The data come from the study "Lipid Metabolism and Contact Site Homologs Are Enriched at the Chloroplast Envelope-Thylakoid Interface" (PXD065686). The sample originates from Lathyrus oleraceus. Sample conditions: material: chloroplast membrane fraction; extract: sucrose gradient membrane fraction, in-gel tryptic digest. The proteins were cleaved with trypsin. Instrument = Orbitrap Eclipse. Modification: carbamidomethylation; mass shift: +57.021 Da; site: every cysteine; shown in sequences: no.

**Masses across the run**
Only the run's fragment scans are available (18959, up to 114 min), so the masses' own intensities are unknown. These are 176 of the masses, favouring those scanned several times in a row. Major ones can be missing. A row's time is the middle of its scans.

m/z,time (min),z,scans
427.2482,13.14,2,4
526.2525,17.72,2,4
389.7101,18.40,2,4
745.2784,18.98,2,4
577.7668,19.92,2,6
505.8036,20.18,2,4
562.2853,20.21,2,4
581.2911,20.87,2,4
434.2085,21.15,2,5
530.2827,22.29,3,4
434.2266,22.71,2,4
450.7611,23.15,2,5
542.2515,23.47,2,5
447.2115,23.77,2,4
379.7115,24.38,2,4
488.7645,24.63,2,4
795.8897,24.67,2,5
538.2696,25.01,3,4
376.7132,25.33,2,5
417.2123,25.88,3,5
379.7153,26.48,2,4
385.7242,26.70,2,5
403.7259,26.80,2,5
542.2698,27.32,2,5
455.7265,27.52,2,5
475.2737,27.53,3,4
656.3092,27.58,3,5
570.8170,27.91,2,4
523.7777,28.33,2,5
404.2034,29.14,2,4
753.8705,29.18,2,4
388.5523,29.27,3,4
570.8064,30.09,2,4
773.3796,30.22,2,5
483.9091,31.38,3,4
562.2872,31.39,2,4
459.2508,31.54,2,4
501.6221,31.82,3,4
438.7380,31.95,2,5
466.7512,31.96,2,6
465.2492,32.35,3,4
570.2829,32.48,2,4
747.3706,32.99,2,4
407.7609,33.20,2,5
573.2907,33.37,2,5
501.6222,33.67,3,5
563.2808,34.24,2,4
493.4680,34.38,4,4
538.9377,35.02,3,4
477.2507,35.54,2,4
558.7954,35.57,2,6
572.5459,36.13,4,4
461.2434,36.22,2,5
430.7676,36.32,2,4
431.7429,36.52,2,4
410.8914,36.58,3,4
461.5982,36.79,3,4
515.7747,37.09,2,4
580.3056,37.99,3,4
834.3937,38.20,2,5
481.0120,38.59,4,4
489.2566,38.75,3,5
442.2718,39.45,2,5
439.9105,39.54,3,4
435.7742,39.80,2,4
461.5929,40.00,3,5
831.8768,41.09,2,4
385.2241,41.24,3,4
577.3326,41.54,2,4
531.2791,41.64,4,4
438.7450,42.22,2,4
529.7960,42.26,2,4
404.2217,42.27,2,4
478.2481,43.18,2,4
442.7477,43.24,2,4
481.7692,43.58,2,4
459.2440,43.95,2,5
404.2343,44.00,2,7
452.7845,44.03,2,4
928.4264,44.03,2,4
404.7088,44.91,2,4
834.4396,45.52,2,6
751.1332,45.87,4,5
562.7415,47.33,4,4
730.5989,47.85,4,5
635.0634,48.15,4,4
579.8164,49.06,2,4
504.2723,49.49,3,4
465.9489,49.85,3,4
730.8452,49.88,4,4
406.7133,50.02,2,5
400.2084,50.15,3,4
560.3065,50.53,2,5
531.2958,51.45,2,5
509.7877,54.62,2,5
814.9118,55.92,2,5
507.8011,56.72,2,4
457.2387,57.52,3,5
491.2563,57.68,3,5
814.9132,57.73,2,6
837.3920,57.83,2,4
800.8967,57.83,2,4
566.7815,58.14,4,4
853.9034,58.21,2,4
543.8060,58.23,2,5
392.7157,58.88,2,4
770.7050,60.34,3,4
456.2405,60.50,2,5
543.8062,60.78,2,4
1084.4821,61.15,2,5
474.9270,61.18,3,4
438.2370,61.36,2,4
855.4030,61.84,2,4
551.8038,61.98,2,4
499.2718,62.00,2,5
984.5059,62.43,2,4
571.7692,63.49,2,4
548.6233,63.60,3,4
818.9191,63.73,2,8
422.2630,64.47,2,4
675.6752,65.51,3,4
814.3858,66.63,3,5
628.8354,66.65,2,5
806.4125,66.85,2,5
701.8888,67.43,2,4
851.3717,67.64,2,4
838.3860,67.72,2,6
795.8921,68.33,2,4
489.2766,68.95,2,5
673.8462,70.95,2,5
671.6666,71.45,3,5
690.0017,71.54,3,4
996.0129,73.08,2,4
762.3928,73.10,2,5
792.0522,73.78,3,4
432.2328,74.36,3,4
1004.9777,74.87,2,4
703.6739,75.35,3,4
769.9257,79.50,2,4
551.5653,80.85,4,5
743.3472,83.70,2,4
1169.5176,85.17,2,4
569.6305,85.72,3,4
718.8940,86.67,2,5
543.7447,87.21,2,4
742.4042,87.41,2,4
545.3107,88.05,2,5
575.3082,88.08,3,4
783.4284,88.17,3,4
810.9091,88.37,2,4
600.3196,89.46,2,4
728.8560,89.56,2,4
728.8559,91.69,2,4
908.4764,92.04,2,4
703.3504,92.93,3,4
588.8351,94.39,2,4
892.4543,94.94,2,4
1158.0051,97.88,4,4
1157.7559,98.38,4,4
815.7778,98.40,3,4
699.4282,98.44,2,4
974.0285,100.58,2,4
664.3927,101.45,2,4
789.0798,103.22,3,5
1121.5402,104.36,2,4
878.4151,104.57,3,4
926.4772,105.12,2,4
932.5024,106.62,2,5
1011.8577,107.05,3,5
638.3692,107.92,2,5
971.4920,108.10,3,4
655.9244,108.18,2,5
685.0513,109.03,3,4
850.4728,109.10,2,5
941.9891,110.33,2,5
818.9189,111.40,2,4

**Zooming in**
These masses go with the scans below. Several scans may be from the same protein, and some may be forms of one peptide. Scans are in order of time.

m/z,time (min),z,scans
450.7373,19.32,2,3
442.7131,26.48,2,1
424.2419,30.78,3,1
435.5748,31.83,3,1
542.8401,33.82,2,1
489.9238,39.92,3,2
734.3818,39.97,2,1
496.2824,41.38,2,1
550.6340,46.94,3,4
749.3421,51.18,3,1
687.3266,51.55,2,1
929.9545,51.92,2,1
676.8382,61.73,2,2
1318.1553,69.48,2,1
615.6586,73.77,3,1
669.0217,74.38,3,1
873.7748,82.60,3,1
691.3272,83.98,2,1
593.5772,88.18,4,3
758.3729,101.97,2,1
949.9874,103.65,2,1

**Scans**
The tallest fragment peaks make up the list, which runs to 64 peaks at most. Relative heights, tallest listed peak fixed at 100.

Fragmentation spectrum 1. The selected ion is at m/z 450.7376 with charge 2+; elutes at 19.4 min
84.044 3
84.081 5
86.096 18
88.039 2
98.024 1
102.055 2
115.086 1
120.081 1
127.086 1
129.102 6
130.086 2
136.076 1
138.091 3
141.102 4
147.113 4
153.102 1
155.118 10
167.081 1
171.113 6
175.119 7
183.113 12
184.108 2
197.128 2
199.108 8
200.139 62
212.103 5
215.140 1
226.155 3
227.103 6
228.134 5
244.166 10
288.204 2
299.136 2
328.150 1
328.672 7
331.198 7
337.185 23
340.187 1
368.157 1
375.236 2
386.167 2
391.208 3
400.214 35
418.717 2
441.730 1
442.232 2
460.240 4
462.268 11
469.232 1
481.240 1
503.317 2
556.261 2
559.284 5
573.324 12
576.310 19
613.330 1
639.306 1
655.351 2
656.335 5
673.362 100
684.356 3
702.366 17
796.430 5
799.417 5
Match: TPELESPK
P(correct): 99%
Ion assignments: 84.044 is imm(E-H2O) | 84.081 is imm(K-NH3) | 86.096 is imm(L/I) | 102.055 is imm(E) | 129.102 is y1-H2O | 130.086 is y1-NH3 | 147.113 is y1 | 171.113 is a2 | 199.108 is b2 | 226.155 is y2-H2O | 244.166 is y2 | 328.150 is b3 | 331.198 is y3 | 340.187 is internal PEL | 391.208 is y7-H2O^2 | 400.214 is y7^2 | 441.730 is parent-H2O^2 | 442.232 is y4-H2O | 460.240 is y4 | 469.232 is internal PELE | 556.261 is internal PELES | 573.324 is y5 | 684.356 is y6-H2O | 702.366 is y6 | 799.417 is y7

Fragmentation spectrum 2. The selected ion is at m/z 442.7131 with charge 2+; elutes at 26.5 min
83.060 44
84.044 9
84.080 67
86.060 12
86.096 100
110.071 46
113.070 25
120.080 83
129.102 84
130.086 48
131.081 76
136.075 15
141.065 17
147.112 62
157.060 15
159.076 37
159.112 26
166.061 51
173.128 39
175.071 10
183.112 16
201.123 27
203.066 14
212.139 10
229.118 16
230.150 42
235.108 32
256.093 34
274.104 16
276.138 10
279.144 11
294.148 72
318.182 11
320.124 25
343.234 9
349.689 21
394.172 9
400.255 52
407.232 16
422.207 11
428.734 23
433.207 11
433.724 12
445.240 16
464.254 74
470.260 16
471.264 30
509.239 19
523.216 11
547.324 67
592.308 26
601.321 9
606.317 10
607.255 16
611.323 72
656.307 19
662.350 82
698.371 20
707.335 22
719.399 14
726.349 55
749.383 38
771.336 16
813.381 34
Match: ASDFGLM[+15.9949]K
P(correct): 99%
Ion assignments: 84.080 is imm(K-NH3) | 86.096 is imm(L/I) | 120.080 is imm(F) | 129.102 is y1-H2O | 130.086 is y1-NH3 | 131.081 is a2 | 141.065 is b2-H2O | 147.112 is y1 | 159.076 is b2 | 230.150 is y2-CH4SO | 256.093 is b3-H2O | 274.104 is b3 | 276.138 is y2-H2O | 294.148 is y2 | 318.182 is internal FGL | 320.124 is internal DFG | 343.234 is y3-CH4SO | 400.255 is y4-CH4SO | 407.232 is y3 | 433.207 is internal DFGL | 464.254 is y4 | 547.324 is y5-CH4SO | 611.323 is y5 | 662.350 is y6-CH4SO | 726.349 is y6 | 749.383 is y7-CH4SO | 813.381 is y7

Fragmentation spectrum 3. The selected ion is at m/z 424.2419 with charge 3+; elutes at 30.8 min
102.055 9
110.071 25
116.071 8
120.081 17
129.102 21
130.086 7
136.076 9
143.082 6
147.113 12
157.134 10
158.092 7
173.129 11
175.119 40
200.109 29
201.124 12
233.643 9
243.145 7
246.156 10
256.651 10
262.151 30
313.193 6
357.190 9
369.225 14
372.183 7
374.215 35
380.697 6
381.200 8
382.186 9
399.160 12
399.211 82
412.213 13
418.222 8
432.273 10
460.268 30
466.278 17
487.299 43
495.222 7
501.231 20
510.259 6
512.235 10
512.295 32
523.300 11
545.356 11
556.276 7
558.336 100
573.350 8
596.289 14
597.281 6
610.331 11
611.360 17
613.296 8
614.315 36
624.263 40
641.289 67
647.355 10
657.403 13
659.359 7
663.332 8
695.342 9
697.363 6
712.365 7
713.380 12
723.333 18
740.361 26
Match: NKEELVALQAR
P(correct): 99%
Ion assignments: 102.055 is imm(E) | 158.092 is y1-NH3 | 175.119 is y1 | 243.145 is b2 | 246.156 is y2 | 372.183 is b3 | 374.215 is y3 | 487.299 is y4 | 501.231 is b4 | 558.336 is y5 | 597.281 is b5-NH3 | 614.315 is b5 | 657.403 is y6 | 713.380 is b6

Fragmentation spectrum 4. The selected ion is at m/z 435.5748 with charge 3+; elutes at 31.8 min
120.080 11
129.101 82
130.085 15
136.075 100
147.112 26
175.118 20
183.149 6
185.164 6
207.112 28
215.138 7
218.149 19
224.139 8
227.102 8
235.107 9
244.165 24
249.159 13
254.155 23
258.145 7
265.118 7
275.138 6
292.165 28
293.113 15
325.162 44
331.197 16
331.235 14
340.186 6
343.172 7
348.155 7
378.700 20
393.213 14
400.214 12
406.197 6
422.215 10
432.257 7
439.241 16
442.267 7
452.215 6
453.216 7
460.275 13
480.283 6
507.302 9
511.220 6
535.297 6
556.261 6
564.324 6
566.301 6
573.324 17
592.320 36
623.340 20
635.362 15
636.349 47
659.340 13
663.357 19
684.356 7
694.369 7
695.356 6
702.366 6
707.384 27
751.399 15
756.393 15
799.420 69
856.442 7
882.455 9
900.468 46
Against scan 1, the neutral mass is about 404.24 Da heavier. The peaks in common include scan 1's y1, y2, y3, y5, y6, y7 and y7^2.
Match: IYKTPELESPK
P(correct): 99%
Ion assignments: 129.101 is y1-H2O | 130.085 is y1-NH3 | 136.075 is imm(Y) | 147.112 is y1 | 244.165 is y2 | 249.159 is a2 | 331.197 is y3 | 340.186 is internal PEL | 343.172 is y6-NH3^2 | 393.213 is internal YKT | 400.214 is y7^2 | 556.261 is internal PELES | 573.324 is y5 | 684.356 is y6-H2O | 702.366 is y6 | 799.420 is y7 | 882.455 is y8-H2O | 900.468 is y8

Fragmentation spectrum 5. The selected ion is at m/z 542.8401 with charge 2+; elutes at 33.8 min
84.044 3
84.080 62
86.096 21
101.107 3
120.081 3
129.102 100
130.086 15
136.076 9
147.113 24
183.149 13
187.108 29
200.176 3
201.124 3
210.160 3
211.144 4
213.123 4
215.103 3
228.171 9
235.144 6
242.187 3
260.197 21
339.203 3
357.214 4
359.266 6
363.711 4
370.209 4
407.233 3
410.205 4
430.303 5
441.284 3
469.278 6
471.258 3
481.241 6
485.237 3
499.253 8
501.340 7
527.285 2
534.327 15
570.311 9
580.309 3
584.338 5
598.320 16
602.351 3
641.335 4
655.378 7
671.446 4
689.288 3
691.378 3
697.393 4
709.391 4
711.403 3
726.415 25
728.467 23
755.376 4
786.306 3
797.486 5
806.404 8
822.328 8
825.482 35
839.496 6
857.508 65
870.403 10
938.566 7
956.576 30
Match: KVEGGIAAVIK
P(correct): 99%
Ion assignments: 84.044 is imm(E-H2O) | 84.080 is imm(K-NH3) | 86.096 is imm(L/I) | 101.107 is a1 | 129.102 is y1-H2O | 130.086 is y1-NH3 | 147.113 is y1 | 200.176 is a2 | 210.160 is b2-H2O | 211.144 is b2-NH3 | 228.171 is b2 | 242.187 is y2-H2O | 260.197 is y2 | 339.203 is b3-H2O | 357.214 is b3 | 359.266 is y3 | 363.711 is b8^2 | 430.303 is y4 | 471.258 is b5 | 501.340 is y5 | 534.327 is parent-NH3^2 | 584.338 is b6 | 655.378 is b7 | 671.446 is y7 | 709.391 is b8-NH3 | 726.415 is b8 | 728.467 is y8 | 797.486 is a9 | 825.482 is b9 | 839.496 is y9-H2O | 857.508 is y9 | 938.566 is b10 | 956.576 is y10
Apparently also in the isolation window: DVDNAYM[+15.9949]IK (2+), giving 215.103 is b2 | 407.233 is y3 | 641.335 is y5 | 755.376 is y6 | 870.403 is y7

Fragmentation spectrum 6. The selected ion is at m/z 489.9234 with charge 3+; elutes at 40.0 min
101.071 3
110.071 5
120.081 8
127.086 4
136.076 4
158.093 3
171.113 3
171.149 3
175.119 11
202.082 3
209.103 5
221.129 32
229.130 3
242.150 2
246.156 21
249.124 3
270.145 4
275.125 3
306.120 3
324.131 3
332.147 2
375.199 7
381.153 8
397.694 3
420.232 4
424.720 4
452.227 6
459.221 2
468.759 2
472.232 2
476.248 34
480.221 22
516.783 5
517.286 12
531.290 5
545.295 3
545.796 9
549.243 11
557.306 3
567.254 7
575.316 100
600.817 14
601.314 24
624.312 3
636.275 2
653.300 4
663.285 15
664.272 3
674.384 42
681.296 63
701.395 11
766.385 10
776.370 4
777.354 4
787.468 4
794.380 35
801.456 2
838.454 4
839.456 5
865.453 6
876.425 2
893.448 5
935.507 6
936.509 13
Match: HADGVSNLVVTEAR
P(correct): 99%
Ion assignments: 110.071 is imm(H) | 158.093 is y1-NH3 | 175.119 is y1 | 202.082 is internal SN | 209.103 is b2 | 229.130 is y2-NH3 | 246.156 is y2 | 275.125 is b6-H2O^2 | 306.120 is b3-H2O | 324.131 is b3 | 332.147 is b7-H2O^2 | 375.199 is y3 | 381.153 is b4 | 397.694 is b8^2 | 452.227 is a5 | 459.221 is y4-NH3 | 476.248 is y4 | 480.221 is b5 | 549.243 is b6-H2O | 557.306 is y5-H2O | 567.254 is b6 | 575.316 is y5 | 653.300 is a7 | 663.285 is b7-H2O | 664.272 is b7-NH3 | 674.384 is y6 | 681.296 is b7 | 766.385 is a8 | 776.370 is b8-H2O | 777.354 is b8-NH3 | 787.468 is y7 | 794.380 is b8 | 865.453 is a9 | 876.425 is b9-NH3 | 893.448 is b9
Apparently also in the isolation window: TFQGPPHGIQVER (3+), giving 249.124 is b2 | 531.290 is y4 | 701.395 is y6 | 838.454 is y7 | 935.507 is y8

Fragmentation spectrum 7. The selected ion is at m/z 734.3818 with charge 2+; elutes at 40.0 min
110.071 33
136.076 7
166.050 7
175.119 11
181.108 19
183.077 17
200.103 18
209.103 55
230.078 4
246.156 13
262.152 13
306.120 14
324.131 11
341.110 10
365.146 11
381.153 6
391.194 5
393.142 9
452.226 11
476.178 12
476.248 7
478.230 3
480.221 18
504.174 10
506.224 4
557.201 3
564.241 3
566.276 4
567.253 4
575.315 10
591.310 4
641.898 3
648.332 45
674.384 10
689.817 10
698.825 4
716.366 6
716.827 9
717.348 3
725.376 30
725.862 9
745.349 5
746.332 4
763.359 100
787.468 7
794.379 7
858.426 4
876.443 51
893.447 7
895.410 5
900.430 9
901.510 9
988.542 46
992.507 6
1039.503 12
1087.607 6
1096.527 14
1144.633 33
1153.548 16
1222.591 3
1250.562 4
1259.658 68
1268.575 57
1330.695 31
The same neutral mass as scan 6, in a different charge state and at about the same time. The peaks in common include that scan's b8, b9, y1, y2, y4, y5, y6 and y7.
Match: HADGVSNLVVTEAR
P(correct): 99%
Ion assignments: 110.071 is imm(H) | 175.119 is y1 | 181.108 is a2 | 209.103 is b2 | 246.156 is y2 | 306.120 is b3-H2O | 324.131 is b3 | 381.153 is b4 | 452.226 is a5 | 476.248 is y4 | 480.221 is b5 | 567.253 is b6 | 575.315 is y5 | 674.384 is y6 | 725.376 is parent-H2O^2 | 725.862 is parent-NH3^2 | 787.468 is y7 | 794.379 is b8 | 893.447 is b9 | 901.510 is y8 | 988.542 is y9 | 1087.607 is y10 | 1144.633 is y11 | 1259.658 is y12 | 1330.695 is y13

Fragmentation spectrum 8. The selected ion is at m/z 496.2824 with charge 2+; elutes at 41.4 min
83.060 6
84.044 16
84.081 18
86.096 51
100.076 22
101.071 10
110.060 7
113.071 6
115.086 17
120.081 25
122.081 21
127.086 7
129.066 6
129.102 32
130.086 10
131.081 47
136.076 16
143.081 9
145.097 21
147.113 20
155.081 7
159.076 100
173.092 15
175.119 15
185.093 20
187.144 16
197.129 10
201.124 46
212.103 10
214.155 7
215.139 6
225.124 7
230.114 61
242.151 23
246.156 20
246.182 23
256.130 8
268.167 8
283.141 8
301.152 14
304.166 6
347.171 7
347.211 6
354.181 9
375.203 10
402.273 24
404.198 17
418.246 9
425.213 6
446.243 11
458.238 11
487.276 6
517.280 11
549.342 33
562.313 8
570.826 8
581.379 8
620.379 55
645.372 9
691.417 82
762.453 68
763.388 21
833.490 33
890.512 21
Match: TGAAAAFGVVK
P(correct): 99%
Ion assignments: 84.081 is imm(K-NH3) | 101.071 is internal GA-CO | 115.086 is internal AA-CO | 120.081 is imm(F) | 129.066 is internal GA | 129.102 is y1-H2O | 130.086 is y1-NH3 | 131.081 is a2 | 143.081 is internal AA | 147.113 is y1 | 159.076 is b2 | 212.103 is b3-H2O | 230.114 is b3 | 246.182 is y2 | 283.141 is b4-H2O | 301.152 is b4 | 304.166 is internal FGV | 347.171 is internal AAFG | 354.181 is b5-H2O | 375.203 is internal AFGV | 402.273 is y4 | 425.213 is b6-H2O | 487.276 is parent-H2O^2 | 549.342 is y5 | 620.379 is y6 | 691.417 is y7 | 762.453 is y8 | 833.490 is y9 | 890.512 is y10

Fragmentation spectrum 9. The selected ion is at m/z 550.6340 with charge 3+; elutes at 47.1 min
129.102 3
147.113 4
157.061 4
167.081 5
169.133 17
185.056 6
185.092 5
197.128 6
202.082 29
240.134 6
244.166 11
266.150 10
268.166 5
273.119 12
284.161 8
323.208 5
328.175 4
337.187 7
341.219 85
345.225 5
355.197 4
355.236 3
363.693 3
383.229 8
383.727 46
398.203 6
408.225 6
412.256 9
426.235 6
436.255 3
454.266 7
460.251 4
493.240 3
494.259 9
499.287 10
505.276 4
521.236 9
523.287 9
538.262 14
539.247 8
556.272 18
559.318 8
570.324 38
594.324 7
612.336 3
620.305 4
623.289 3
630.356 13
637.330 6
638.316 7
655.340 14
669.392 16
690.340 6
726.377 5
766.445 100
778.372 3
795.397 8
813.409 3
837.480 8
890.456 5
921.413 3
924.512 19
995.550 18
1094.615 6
Match: SNAPSVVASAPVASAPPK
P(correct): 99%
Ion assignments: 129.102 is y1-H2O | 147.113 is y1 | 167.081 is internal PS-H2O | 169.133 is internal PV-CO | 185.056 is b2-NH3 | 185.092 is internal PS | 197.128 is internal PV | 202.082 is b2 | 244.166 is y2 | 266.150 is internal APP | 268.166 is internal APV | 273.119 is b3 | 284.161 is internal PSV | 323.208 is y3-H2O | 341.219 is y3 | 355.197 is internal APSV | 383.229 is internal PSVV | 383.727 is y8^2 | 412.256 is y4 | 426.235 is internal PVASA | 454.266 is internal PSVVA | 499.287 is y5 | 523.287 is internal PVASAP | 538.262 is b6-H2O | 539.247 is b6-NH3 | 556.272 is b6 | 570.324 is y6 | 637.330 is b7-H2O | 638.316 is b7-NH3 | 655.340 is b7 | 669.392 is y7 | 726.377 is b8 | 766.445 is y8 | 795.397 is b9-H2O | 813.409 is b9 | 837.480 is y9 | 924.512 is y10 | 995.550 is y11 | 1094.615 is y12

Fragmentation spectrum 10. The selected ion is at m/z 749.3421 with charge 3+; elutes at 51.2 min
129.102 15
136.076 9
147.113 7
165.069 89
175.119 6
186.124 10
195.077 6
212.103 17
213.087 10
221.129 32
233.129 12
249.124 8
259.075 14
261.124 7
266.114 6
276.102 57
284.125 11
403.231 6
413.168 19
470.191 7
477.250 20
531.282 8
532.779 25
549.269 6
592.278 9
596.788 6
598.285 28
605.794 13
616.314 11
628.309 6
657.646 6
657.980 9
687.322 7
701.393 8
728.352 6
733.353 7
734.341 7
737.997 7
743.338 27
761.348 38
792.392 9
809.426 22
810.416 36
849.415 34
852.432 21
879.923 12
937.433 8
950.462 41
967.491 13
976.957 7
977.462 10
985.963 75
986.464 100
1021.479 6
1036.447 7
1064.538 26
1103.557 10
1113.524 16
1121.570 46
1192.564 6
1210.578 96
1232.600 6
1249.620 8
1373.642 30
Match: M[+15.9949]QPDAEGKYPYTGSLDCAVK
P(correct): 99%
Ion assignments: 129.102 is y1-H2O | 136.076 is imm(Y) | 147.113 is y1 | 186.124 is internal GK | 212.103 is b2-CH4SO | 213.087 is internal PD | 233.129 is internal YP-CO | 259.075 is b2-NH3 | 261.124 is internal YP | 276.102 is b2 | 284.125 is internal PDA | 413.168 is internal PDAE | 470.191 is internal PDAEG | 477.250 is y4 | 592.278 is y5 | 596.788 is y11-H2O^2 | 598.285 is internal PDAEGK | 605.794 is y11^2 | 657.646 is y18^3 | 657.980 is y18^3 13C | 687.322 is y12^2 | 743.338 is parent-H2O^3 | 792.392 is y7 | 849.415 is y8 | 879.923 is y16^2 | 937.433 is y17^2 | 950.462 is y9 | 976.957 is y18-H2O^2 | 977.462 is y18-H2O^2 13C | 985.963 is y18^2 | 986.464 is y18^2 13C | 1036.447 is b9 | 1113.524 is y10 | 1192.564 is y11-H2O | 1210.578 is y11 | 1373.642 is y12

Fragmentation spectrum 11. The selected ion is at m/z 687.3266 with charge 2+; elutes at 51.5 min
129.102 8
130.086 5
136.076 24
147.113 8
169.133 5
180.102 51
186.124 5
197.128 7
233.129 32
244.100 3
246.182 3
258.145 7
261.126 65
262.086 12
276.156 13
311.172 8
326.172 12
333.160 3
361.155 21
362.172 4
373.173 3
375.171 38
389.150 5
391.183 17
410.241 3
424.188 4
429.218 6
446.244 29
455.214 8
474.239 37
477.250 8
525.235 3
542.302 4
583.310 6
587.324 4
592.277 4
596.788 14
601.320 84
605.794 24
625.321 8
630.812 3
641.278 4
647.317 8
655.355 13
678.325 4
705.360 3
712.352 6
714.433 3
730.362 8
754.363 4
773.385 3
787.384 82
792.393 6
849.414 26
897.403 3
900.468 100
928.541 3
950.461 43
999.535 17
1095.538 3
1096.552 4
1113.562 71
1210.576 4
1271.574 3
Compared with scan 10, this peptide measures about 872.37 Da lighter. Recurring here: that scan's y1, y4, y5, y7, y8, y9, y11 and y11^2.
Match: YPYTGSLDCAVK
P(correct): 99%
Ion assignments: 129.102 is y1-H2O | 130.086 is y1-NH3 | 136.076 is imm(Y) | 147.113 is y1 | 233.129 is a2 | 246.182 is y2 | 258.145 is internal GSL | 261.126 is b2 | 362.172 is internal PYT | 373.173 is internal GSLD | 389.150 is internal LDC | 424.188 is b3 | 477.250 is y4 | 525.235 is b4 | 592.277 is y5 | 596.788 is y11-H2O^2 | 605.794 is y11^2 | 678.325 is parent-H2O^2 | 705.360 is y6 | 792.393 is y7 | 849.414 is y8 | 897.403 is b8 | 950.461 is y9 | 1210.576 is y11

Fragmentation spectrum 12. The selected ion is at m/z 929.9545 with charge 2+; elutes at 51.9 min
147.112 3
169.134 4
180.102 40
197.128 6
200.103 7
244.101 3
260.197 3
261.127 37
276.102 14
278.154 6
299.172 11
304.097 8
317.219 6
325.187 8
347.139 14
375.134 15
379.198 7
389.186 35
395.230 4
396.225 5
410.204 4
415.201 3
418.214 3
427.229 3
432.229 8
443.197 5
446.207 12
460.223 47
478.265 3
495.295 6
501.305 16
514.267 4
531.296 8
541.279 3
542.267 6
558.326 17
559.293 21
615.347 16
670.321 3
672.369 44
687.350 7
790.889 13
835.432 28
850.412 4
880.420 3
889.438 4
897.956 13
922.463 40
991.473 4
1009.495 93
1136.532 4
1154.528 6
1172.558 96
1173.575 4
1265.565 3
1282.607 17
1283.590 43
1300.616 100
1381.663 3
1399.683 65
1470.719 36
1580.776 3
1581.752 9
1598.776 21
Match: LM[+15.9949]QAVQYSSYGGGPSGLK
P(correct): 99%
Ion assignments: 147.112 is y1 | 197.128 is b2-CH4SO | 200.103 is internal QA | 260.197 is y2 | 261.127 is b2 | 276.102 is internal M[+15.9949]Q | 299.172 is internal QAV | 317.219 is y3 | 325.187 is b3-CH4SO | 347.139 is internal M[+15.9949]QA | 389.186 is b3 | 396.225 is b4-CH4SO | 427.229 is internal QAVQ | 432.229 is a4 | 443.197 is b4-NH3 | 446.207 is internal M[+15.9949]QAV | 460.223 is b4 | 495.295 is b5-CH4SO | 501.305 is y5 | 531.296 is a5 | 541.279 is b5-H2O | 542.267 is b5-NH3 | 558.326 is y6 | 559.293 is b5 | 615.347 is y7 | 670.321 is b6-NH3 | 672.369 is y8 | 687.350 is b6 | 790.889 is y16-H2O^2 | 835.432 is y9 | 850.412 is b7 | 897.956 is parent-CH4SO^2 | 922.463 is y10 | 1009.495 is y11 | 1172.558 is y12 | 1282.607 is y13-H2O | 1300.616 is y13 | 1381.663 is y14-H2O | 1399.683 is y14 | 1470.719 is y15 | 1580.776 is y16-H2O | 1581.752 is y16-NH3 | 1598.776 is y16

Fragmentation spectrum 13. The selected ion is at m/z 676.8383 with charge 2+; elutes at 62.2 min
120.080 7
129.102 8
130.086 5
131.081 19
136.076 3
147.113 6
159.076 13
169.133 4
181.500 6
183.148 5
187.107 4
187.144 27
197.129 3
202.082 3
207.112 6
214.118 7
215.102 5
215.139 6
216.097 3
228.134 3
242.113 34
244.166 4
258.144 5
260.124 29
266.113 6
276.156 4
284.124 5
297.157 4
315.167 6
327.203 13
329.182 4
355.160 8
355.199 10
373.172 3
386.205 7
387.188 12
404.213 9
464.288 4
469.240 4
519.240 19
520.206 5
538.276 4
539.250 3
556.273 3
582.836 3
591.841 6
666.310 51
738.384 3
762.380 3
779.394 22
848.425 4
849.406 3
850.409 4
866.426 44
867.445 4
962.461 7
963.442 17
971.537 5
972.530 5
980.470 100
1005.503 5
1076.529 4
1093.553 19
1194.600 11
Match: SATINSIFDQEK
P(correct): 99%
Ion assignments: 120.080 is imm(F) | 129.102 is y1-H2O | 130.086 is y1-NH3 | 131.081 is a2 | 147.113 is y1 | 159.076 is b2 | 187.144 is internal TI-CO | 197.129 is internal TI-H2O | 202.082 is internal NS | 215.139 is internal TI | 228.134 is internal IN | 242.113 is b3-H2O | 258.144 is y2-H2O | 260.124 is b3 | 276.156 is y2 | 297.157 is internal INS-H2O | 315.167 is internal INS | 329.182 is internal TIN | 355.199 is b4-H2O | 386.205 is y3-H2O | 387.188 is y3-NH3 | 404.213 is y3 | 469.240 is b5-H2O | 519.240 is y4 | 520.206 is internal FDQE | 538.276 is y9-H2O^2 | 556.273 is b6-H2O | 666.310 is y5 | 779.394 is y6 | 849.406 is y7-NH3 | 850.409 is y7-NH3 13C | 866.426 is y7 | 962.461 is y8-H2O | 963.442 is y8-NH3 | 980.470 is y8 | 1076.529 is y9-NH3 | 1093.553 is y9 | 1194.600 is y10

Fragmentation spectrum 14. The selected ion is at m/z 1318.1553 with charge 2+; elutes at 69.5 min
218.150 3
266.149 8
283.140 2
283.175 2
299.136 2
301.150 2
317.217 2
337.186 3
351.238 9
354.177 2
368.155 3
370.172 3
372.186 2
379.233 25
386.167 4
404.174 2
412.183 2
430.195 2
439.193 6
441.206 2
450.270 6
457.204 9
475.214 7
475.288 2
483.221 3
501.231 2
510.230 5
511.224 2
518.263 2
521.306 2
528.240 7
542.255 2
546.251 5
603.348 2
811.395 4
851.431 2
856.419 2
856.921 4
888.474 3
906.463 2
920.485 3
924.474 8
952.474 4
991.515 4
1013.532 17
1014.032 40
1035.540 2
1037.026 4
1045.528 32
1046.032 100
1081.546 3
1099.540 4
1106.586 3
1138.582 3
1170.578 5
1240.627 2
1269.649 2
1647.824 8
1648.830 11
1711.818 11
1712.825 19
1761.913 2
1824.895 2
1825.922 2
Match: AASSSAAPPALPGSSNVAFTTM[+15.9949]QSAVAK
P(correct): 99%
Ion assignments: 218.150 is y2 | 266.149 is internal APP | 283.140 is internal SNV-H2O | 299.136 is b4-H2O | 301.150 is internal SNV | 317.217 is y3 | 337.186 is internal AAPP | 372.186 is internal SNVA | 379.233 is internal PPAL | 386.167 is b5-H2O | 404.174 is b5 | 457.204 is b6-H2O | 475.214 is b6 | 475.288 is y5 | 528.240 is b7-H2O | 542.255 is internal PGSSNV | 546.251 is b7 | 603.348 is y6 | 811.395 is b10 | 851.431 is y8 | 856.419 is y17^2 | 888.474 is y9-CH4SO | 906.463 is b11-H2O | 924.474 is b11 | 952.474 is y9 | 1013.532 is y21-CH4SO^2 | 1035.540 is y10-CH4SO | 1037.026 is y21-NH3^2 | 1045.528 is y21^2 | 1081.546 is y10-H2O | 1099.540 is y10 | 1106.586 is y11-CH4SO | 1170.578 is y11 | 1269.649 is y12 | 1647.824 is y17-CH4SO | 1648.830 is y17-CH4SO 13C | 1711.818 is y17 | 1712.825 is y17 13C | 1824.895 is y18

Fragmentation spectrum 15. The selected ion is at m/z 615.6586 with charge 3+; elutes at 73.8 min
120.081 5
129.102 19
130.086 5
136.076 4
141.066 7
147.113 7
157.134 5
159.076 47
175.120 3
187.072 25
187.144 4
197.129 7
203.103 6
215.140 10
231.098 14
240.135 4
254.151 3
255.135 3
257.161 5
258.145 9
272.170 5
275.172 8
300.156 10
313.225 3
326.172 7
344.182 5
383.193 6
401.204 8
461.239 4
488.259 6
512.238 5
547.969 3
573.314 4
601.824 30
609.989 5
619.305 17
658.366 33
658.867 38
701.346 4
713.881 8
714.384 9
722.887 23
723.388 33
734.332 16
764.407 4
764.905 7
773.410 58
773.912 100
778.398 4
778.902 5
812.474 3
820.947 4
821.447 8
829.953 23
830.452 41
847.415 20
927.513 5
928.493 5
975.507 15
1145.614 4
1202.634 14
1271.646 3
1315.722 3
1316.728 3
Match: DALTEIGGIKLDGTGEQK
P(correct): 99%
Ion assignments: 129.102 is y1-H2O | 130.086 is y1-NH3 | 147.113 is y1 | 159.076 is a2 | 187.072 is b2 | 187.144 is internal LT-CO | 197.129 is internal LT-H2O | 203.103 is internal TE-CO | 215.140 is internal LT | 231.098 is internal TE | 257.161 is y2-H2O | 258.145 is y2-NH3 | 275.172 is y2 | 300.156 is b3 | 326.172 is internal LTE-H2O | 344.182 is internal LTE | 383.193 is b4-H2O | 401.204 is b4 | 461.239 is y4 | 488.259 is y9^2 | 512.238 is b5-H2O | 573.314 is y11^2 | 601.824 is y12^2 | 609.989 is parent-NH3^3 | 619.305 is y6 | 658.366 is y13^2 | 658.867 is y13^2 13C | 713.881 is y14-H2O^2 | 714.384 is y14-H2O^2 13C | 722.887 is y14^2 | 723.388 is y14^2 13C | 734.332 is y7 | 764.407 is y15-H2O^2 | 764.905 is y15-H2O^2 13C | 773.410 is y15^2 | 773.912 is y15^2 13C | 820.947 is y16-H2O^2 | 821.447 is y16-NH3^2 | 829.953 is y16^2 | 830.452 is y16^2 13C | 847.415 is y8 | 975.507 is y9 | 1145.614 is y11 | 1202.634 is y12 | 1315.722 is y13 | 1316.728 is y13 13C

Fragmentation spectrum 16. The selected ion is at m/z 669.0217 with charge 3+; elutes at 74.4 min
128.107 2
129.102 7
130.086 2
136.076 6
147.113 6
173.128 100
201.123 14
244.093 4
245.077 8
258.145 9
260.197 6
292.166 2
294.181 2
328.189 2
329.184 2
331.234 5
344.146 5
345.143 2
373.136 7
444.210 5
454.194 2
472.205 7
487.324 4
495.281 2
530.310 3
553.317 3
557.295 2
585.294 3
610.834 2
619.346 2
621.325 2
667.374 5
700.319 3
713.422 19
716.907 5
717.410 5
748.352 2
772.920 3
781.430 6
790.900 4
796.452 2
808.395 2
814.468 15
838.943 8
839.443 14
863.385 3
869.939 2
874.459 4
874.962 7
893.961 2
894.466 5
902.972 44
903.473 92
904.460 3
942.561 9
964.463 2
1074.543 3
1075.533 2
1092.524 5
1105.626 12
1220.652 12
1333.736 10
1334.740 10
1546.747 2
Match: SLGADEVLDYKTPEGVALK
P(correct): 99%
Ion assignments: 129.102 is y1-H2O | 130.086 is y1-NH3 | 136.076 is imm(Y) | 147.113 is y1 | 173.128 is a2 | 201.123 is b2 | 244.093 is internal GAD | 245.077 is internal DE | 258.145 is b3 | 260.197 is y2 | 292.166 is internal YK | 328.189 is internal VLD | 329.184 is b4 | 331.234 is y3 | 344.146 is internal DEV | 373.136 is internal GADE | 444.210 is b5 | 487.324 is y5 | 553.317 is y10^2 | 610.834 is y11^2 | 667.374 is y12^2 | 713.422 is y7 | 716.907 is y13^2 | 717.410 is y13^2 13C | 772.920 is y14-NH3^2 | 781.430 is y14^2 | 796.452 is y8-H2O | 814.468 is y8 | 838.943 is y15^2 | 839.443 is y15^2 13C | 874.459 is y16^2 | 874.962 is y16^2 13C | 893.961 is y17-H2O^2 | 894.466 is y17-NH3^2 | 902.972 is y17^2 | 903.473 is y17^2 13C | 942.561 is y9 | 1105.626 is y10 | 1220.652 is y11 | 1333.736 is y12 | 1334.740 is y12 13C

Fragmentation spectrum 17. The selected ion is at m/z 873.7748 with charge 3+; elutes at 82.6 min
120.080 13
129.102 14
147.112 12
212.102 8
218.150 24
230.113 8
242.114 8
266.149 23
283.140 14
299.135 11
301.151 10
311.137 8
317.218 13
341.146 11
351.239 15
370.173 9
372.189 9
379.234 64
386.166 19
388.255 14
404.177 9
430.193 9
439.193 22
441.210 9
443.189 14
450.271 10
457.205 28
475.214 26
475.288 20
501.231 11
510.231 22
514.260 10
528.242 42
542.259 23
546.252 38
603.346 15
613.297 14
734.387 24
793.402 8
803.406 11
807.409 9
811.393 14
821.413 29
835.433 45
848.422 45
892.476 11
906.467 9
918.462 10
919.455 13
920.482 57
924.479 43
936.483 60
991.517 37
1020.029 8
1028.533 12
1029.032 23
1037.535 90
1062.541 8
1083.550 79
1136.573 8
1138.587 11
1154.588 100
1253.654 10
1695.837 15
Relative to scan 14, this peptide measures about 15.99 Da lighter. Shared peaks include that scan's b6, b7, b10, b11, y2, y3, y5 and y6. Shifted by that mass: that scan's y8 to 835.433, y9 to 936.483, y10 to 1083.550, y11 to 1154.588, y12 to 1253.654.
Match: AASSSAAPPALPGSSNVAFTTMQSAVAK
P(correct): 99%
Ion assignments: 120.080 is imm(F) | 129.102 is y1-H2O | 147.112 is y1 | 212.102 is b3-H2O | 218.150 is y2 | 230.113 is b3 | 242.114 is internal PGS | 266.149 is internal APP | 283.140 is internal SNV-H2O | 299.135 is b4-H2O | 301.151 is internal SNV | 317.218 is y3 | 372.189 is internal SNVA | 379.234 is internal PPAL | 386.166 is b5-H2O | 388.255 is y4 | 404.177 is b5 | 443.189 is internal PGSSN | 457.205 is b6-H2O | 475.214 is b6 | 475.288 is y5 | 528.242 is b7-H2O | 542.259 is internal PGSSNV | 546.252 is b7 | 603.346 is y6 | 734.387 is y7 | 811.393 is b10 | 835.433 is y8 | 848.422 is y17^2 | 906.467 is b11-H2O | 919.455 is y9-NH3 | 924.479 is b11 | 936.483 is y9 | 1028.533 is y21-H2O^2 | 1029.032 is y21-H2O^2 13C | 1037.535 is y21^2 | 1083.550 is y10 | 1136.573 is y11-H2O | 1154.588 is y11 | 1253.654 is y12 | 1695.837 is y17

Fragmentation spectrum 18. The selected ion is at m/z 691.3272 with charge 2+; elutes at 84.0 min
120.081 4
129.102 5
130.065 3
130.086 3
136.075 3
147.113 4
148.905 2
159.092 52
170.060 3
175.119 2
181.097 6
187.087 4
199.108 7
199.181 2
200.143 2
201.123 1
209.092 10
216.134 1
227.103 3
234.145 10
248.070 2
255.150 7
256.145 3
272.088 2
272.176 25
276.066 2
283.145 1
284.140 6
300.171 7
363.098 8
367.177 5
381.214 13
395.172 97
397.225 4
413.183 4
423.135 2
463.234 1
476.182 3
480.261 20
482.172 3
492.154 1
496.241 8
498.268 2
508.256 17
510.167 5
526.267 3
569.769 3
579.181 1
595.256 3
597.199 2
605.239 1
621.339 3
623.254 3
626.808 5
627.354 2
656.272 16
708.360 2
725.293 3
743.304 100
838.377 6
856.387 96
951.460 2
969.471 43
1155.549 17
Match: EPWLLSCDFSK
P(correct): 99%
Ion assignments: 120.081 is imm(F) | 129.102 is y1-H2O | 130.086 is y1-NH3 | 147.113 is y1 | 159.092 is imm(W) | 199.108 is a2 | 201.123 is internal LS | 209.092 is b2-H2O | 216.134 is y2-H2O | 227.103 is b2 | 234.145 is y2 | 248.070 is internal SC | 256.145 is internal PW-CO | 272.176 is internal WL-CO | 276.066 is internal CD | 284.140 is internal PW | 300.171 is internal WL | 363.098 is internal SCD | 381.214 is y3 | 395.172 is b3-H2O | 397.225 is internal PWL | 413.183 is b3 | 423.135 is internal CDF | 476.182 is internal LSCD | 496.241 is y4 | 498.268 is a4 | 508.256 is b4-H2O | 510.167 is internal SCDF | 526.267 is b4 | 569.769 is y9-NH3^2 | 621.339 is b5-H2O | 626.808 is y10^2 | 656.272 is y5 | 725.293 is y6-H2O | 743.304 is y6 | 838.377 is y7-H2O | 856.387 is y7 | 951.460 is y8-H2O | 969.471 is y8 | 1155.549 is y9

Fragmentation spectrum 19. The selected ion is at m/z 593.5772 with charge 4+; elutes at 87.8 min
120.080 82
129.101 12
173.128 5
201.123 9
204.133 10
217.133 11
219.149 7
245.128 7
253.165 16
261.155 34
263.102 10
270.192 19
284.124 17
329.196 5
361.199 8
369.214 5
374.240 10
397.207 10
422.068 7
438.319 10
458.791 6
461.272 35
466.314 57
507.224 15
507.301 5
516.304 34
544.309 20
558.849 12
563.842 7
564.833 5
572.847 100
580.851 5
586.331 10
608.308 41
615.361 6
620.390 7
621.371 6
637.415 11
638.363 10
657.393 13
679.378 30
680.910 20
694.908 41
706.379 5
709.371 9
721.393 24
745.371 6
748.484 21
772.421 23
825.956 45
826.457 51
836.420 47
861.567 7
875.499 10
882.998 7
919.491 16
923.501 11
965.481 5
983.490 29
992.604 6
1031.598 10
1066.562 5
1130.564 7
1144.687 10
Match: LRPVPGKPADLPFFDLM[+15.9949]SIGGK
P(correct): 99%
Ion assignments: 120.080 is imm(F) | 129.101 is y1-H2O | 173.128 is internal SI-CO | 201.123 is internal SI | 204.133 is y2 | 217.133 is internal PF-CO | 245.128 is internal PF | 253.165 is b2-NH3 | 261.155 is y3 | 263.102 is internal FD | 270.192 is b2 | 284.124 is internal PAD | 361.199 is y7^2 | 374.240 is y4 | 397.207 is internal PADL | 438.319 is a4 | 458.791 is b9^2 | 461.272 is y5 | 466.314 is b4 | 507.224 is internal PFFD | 507.301 is b10-H2O^2 | 516.304 is b10^2 | 544.309 is y6-CH4SO | 563.842 is b11-H2O^2 | 572.847 is b11^2 | 608.308 is y6 | 620.390 is b6 | 621.371 is b12^2 | 657.393 is y7-CH4SO | 694.908 is b13^2 | 721.393 is y7 | 748.484 is b7 | 772.421 is y8-CH4SO | 825.956 is b15^2 | 826.457 is b15^2 13C | 836.420 is y8 | 919.491 is y9-CH4SO | 965.481 is y9-H2O | 983.490 is y9 | 1031.598 is b10 | 1066.562 is y10-CH4SO | 1130.564 is y10 | 1144.687 is b11

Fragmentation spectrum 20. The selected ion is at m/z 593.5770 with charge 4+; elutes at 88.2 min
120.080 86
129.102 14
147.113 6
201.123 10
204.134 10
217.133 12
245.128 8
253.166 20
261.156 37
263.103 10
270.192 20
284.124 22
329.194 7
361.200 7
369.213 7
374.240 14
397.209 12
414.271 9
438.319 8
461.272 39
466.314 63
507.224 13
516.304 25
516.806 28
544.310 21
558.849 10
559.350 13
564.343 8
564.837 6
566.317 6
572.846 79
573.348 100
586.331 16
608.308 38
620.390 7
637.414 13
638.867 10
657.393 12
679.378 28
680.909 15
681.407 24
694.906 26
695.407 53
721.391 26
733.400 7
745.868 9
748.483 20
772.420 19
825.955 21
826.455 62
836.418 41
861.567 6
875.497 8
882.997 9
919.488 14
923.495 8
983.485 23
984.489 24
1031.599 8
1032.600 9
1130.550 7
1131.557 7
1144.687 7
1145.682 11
Same precursor as scan 19 and at about the same time. The peaks in common include scan 19's y4, y5, y6, y7, y7^2, y8, y9 and y10.
Match: LRPVPGKPADLPFFDLM[+15.9949]SIGGK
P(correct): 99%
Ion assignments: 120.080 is imm(F) | 129.102 is y1-H2O | 147.113 is y1 | 201.123 is internal SI | 204.134 is y2 | 217.133 is internal PF-CO | 245.128 is internal PF | 253.166 is b2-NH3 | 261.156 is y3 | 263.103 is internal FD | 270.192 is b2 | 284.124 is internal PAD | 361.200 is y7^2 | 374.240 is y4 | 397.209 is internal PADL | 438.319 is a4 | 461.272 is y5 | 466.314 is b4 | 507.224 is internal PFFD | 516.304 is b10^2 | 516.806 is b10^2 13C | 544.310 is y6-CH4SO | 572.846 is b11^2 | 573.348 is b11^2 13C | 608.308 is y6 | 620.390 is b6 | 657.393 is y7-CH4SO | 694.906 is b13^2 | 721.391 is y7 | 748.483 is b7 | 772.420 is y8-CH4SO | 825.955 is b15^2 | 836.418 is y8 | 919.488 is y9-CH4SO | 983.485 is y9 | 984.489 is y9 13C | 1031.599 is b10 | 1032.600 is b10 13C | 1130.550 is y10 | 1131.557 is y10 13C | 1144.687 is b11

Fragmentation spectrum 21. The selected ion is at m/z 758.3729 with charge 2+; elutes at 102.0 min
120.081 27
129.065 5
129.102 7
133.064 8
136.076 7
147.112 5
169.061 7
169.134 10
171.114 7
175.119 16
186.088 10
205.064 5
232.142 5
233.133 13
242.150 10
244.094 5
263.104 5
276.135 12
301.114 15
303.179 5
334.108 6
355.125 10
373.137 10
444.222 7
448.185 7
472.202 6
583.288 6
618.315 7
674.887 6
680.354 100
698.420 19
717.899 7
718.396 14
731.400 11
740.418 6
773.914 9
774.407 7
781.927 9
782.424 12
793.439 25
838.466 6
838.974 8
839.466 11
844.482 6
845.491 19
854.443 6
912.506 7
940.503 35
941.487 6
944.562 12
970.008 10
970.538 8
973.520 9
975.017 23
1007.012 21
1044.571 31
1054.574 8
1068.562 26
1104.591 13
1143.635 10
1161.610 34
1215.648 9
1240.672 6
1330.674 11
Match: GQDFQFIPFGFGR
P(correct): 99%
Ion assignments: 120.081 is imm(F) | 169.061 is b2-NH3 | 175.119 is y1 | 186.088 is b2 | 232.142 is y2 | 301.114 is b3 | 448.185 is b4 | 583.288 is y5 | 680.354 is y6 | 793.439 is y7 | 940.503 is y8 | 1068.562 is y9 | 1215.648 is y10 | 1330.674 is y11

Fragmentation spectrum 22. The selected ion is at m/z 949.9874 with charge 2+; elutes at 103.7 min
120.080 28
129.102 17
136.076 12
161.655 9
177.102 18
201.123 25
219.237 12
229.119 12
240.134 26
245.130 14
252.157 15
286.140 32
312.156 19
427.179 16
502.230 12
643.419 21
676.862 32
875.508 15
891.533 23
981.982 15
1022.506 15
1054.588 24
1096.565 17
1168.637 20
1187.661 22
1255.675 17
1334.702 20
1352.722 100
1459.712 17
Match: DLGFNPSNYTFGAALIAK
P(correct): 90%
Ion assignments: 120.080 is imm(F) | 129.102 is y1-H2O | 136.076 is imm(Y) | 201.123 is a2 | 229.119 is b2 | 286.140 is b3 | 643.419 is y7 | 676.862 is y13^2 | 891.533 is y9 | 1054.588 is y10 | 1168.637 is y11 | 1255.675 is y12 | 1334.702 is y13-H2O | 1352.722 is y13

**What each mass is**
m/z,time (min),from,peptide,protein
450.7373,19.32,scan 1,TPELESPK,SOUL heme-binding family protein (A0A9D5BA31)
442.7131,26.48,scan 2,ASDFGLM[+15.9949]K,Glucose-1-phosphate adenylyltransferase (A0A9D5AJT3)
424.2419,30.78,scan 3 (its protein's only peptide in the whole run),NKEELVALQAR,FAD-binding PCMH-type domain-containing protein (A0A9D4W5V4) (rests on one peptide)
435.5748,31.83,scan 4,IYKTPELESPK,SOUL heme-binding family protein (A0A9D5BA31)
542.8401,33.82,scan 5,KVEGGIAAVIK,SOUL heme-binding family protein (A0A9D5BA31)
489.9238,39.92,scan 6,HADGVSNLVVTEAR,Protoporphyrinogen oxidase (A0A9D5A5Z7)
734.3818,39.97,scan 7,HADGVSNLVVTEAR,Protoporphyrinogen oxidase (A0A9D5A5Z7)
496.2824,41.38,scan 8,TGAAAAFGVVK,Uncharacterized protein (A0A9D4YK10)
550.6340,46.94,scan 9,SNAPSVVASAPVASAPPK,Dihydrolipoamide acetyltransferase component of pyruvate dehydrogenase complex (A0A9D4WGX6)
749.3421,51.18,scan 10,M[+15.9949]QPDAEGKYPYTGSLDCAVK,Uncharacterized protein (A0A9D4ZU85)
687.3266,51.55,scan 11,YPYTGSLDCAVK,Uncharacterized protein (A0A9D4ZU85)
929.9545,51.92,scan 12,LM[+15.9949]QAVQYSSYGGGPSGLK,Enoyl reductase (ER) domain-containing protein (A0A9D5A093)
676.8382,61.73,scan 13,SATINSIFDQEK,AIG1-type G domain-containing protein (A0A9D4X7P5)
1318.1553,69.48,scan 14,AASSSAAPPALPGSSNVAFTTM[+15.9949]QSAVAK,Dihydrolipoamide acetyltransferase component of pyruvate dehydrogenase complex (A0A9D4WGX6)
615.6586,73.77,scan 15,DALTEIGGIKLDGTGEQK,Enoyl reductase (ER) domain-containing protein (A0A9D5A093)
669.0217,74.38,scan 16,SLGADEVLDYKTPEGVALK,Enoyl reductase (ER) domain-containing protein (A0A9D5A093)
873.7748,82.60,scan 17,AASSSAAPPALPGSSNVAFTTMQSAVAK,Dihydrolipoamide acetyltransferase component of pyruvate dehydrogenase complex (A0A9D4WGX6)
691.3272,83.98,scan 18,EPWLLSCDFSK,mTERF protein (A0A9D5GYV8)
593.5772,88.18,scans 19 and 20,LRPVPGKPADLPFFDLM[+15.9949]SIGGK,Protoporphyrinogen oxidase (A0A9D5A5Z7)
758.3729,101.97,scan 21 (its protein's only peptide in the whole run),GQDFQFIPFGFGR,Cytochrome P450 71A1 (A0A9D4XEB0) (rests on one peptide)
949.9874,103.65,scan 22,DLGFNPSNYTFGAALIAK,mTERF protein (A0A9D5GYV8)

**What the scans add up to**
- Scans 1, 4 and 5: 3 peptides of SOUL heme-binding family protein (KIW84_010657, A0A9D5BA31). These scans cover residues 212-222 and 318-328 of its 390 residues.
- Scans 6, 7, 19 and 20: 2 peptides of Protoporphyrinogen oxidase (KIW84_064321, A0A9D5A5Z7). These scans cover residues 87-100 and 160-181 of its 550 residues.
- Scans 9, 14 and 17: 2 peptides of Dihydrolipoamide acetyltransferase component of pyruvate dehydrogenase complex (KIW84_066128, A0A9D4WGX6). These scans cover residues 230-275 of its 482 residues.
- Scans 10 and 11: 2 peptides of Uncharacterized protein (KIW84_071829, A0A9D4ZU85). These scans cover residues 239-258 of its 302 residues.
- Scans 12, 15 and 16: 3 peptides of Enoyl reductase (ER) domain-containing protein (KIW84_074707, A0A9D5A093). These scans cover residues 5-22, 141-158 and 198-216 of its 330 residues.
- Scans 18 and 22: 2 peptides of mTERF protein (KIW84_014242, A0A9D5GYV8). These scans cover residues 92-102 and 215-232 of its 375 residues.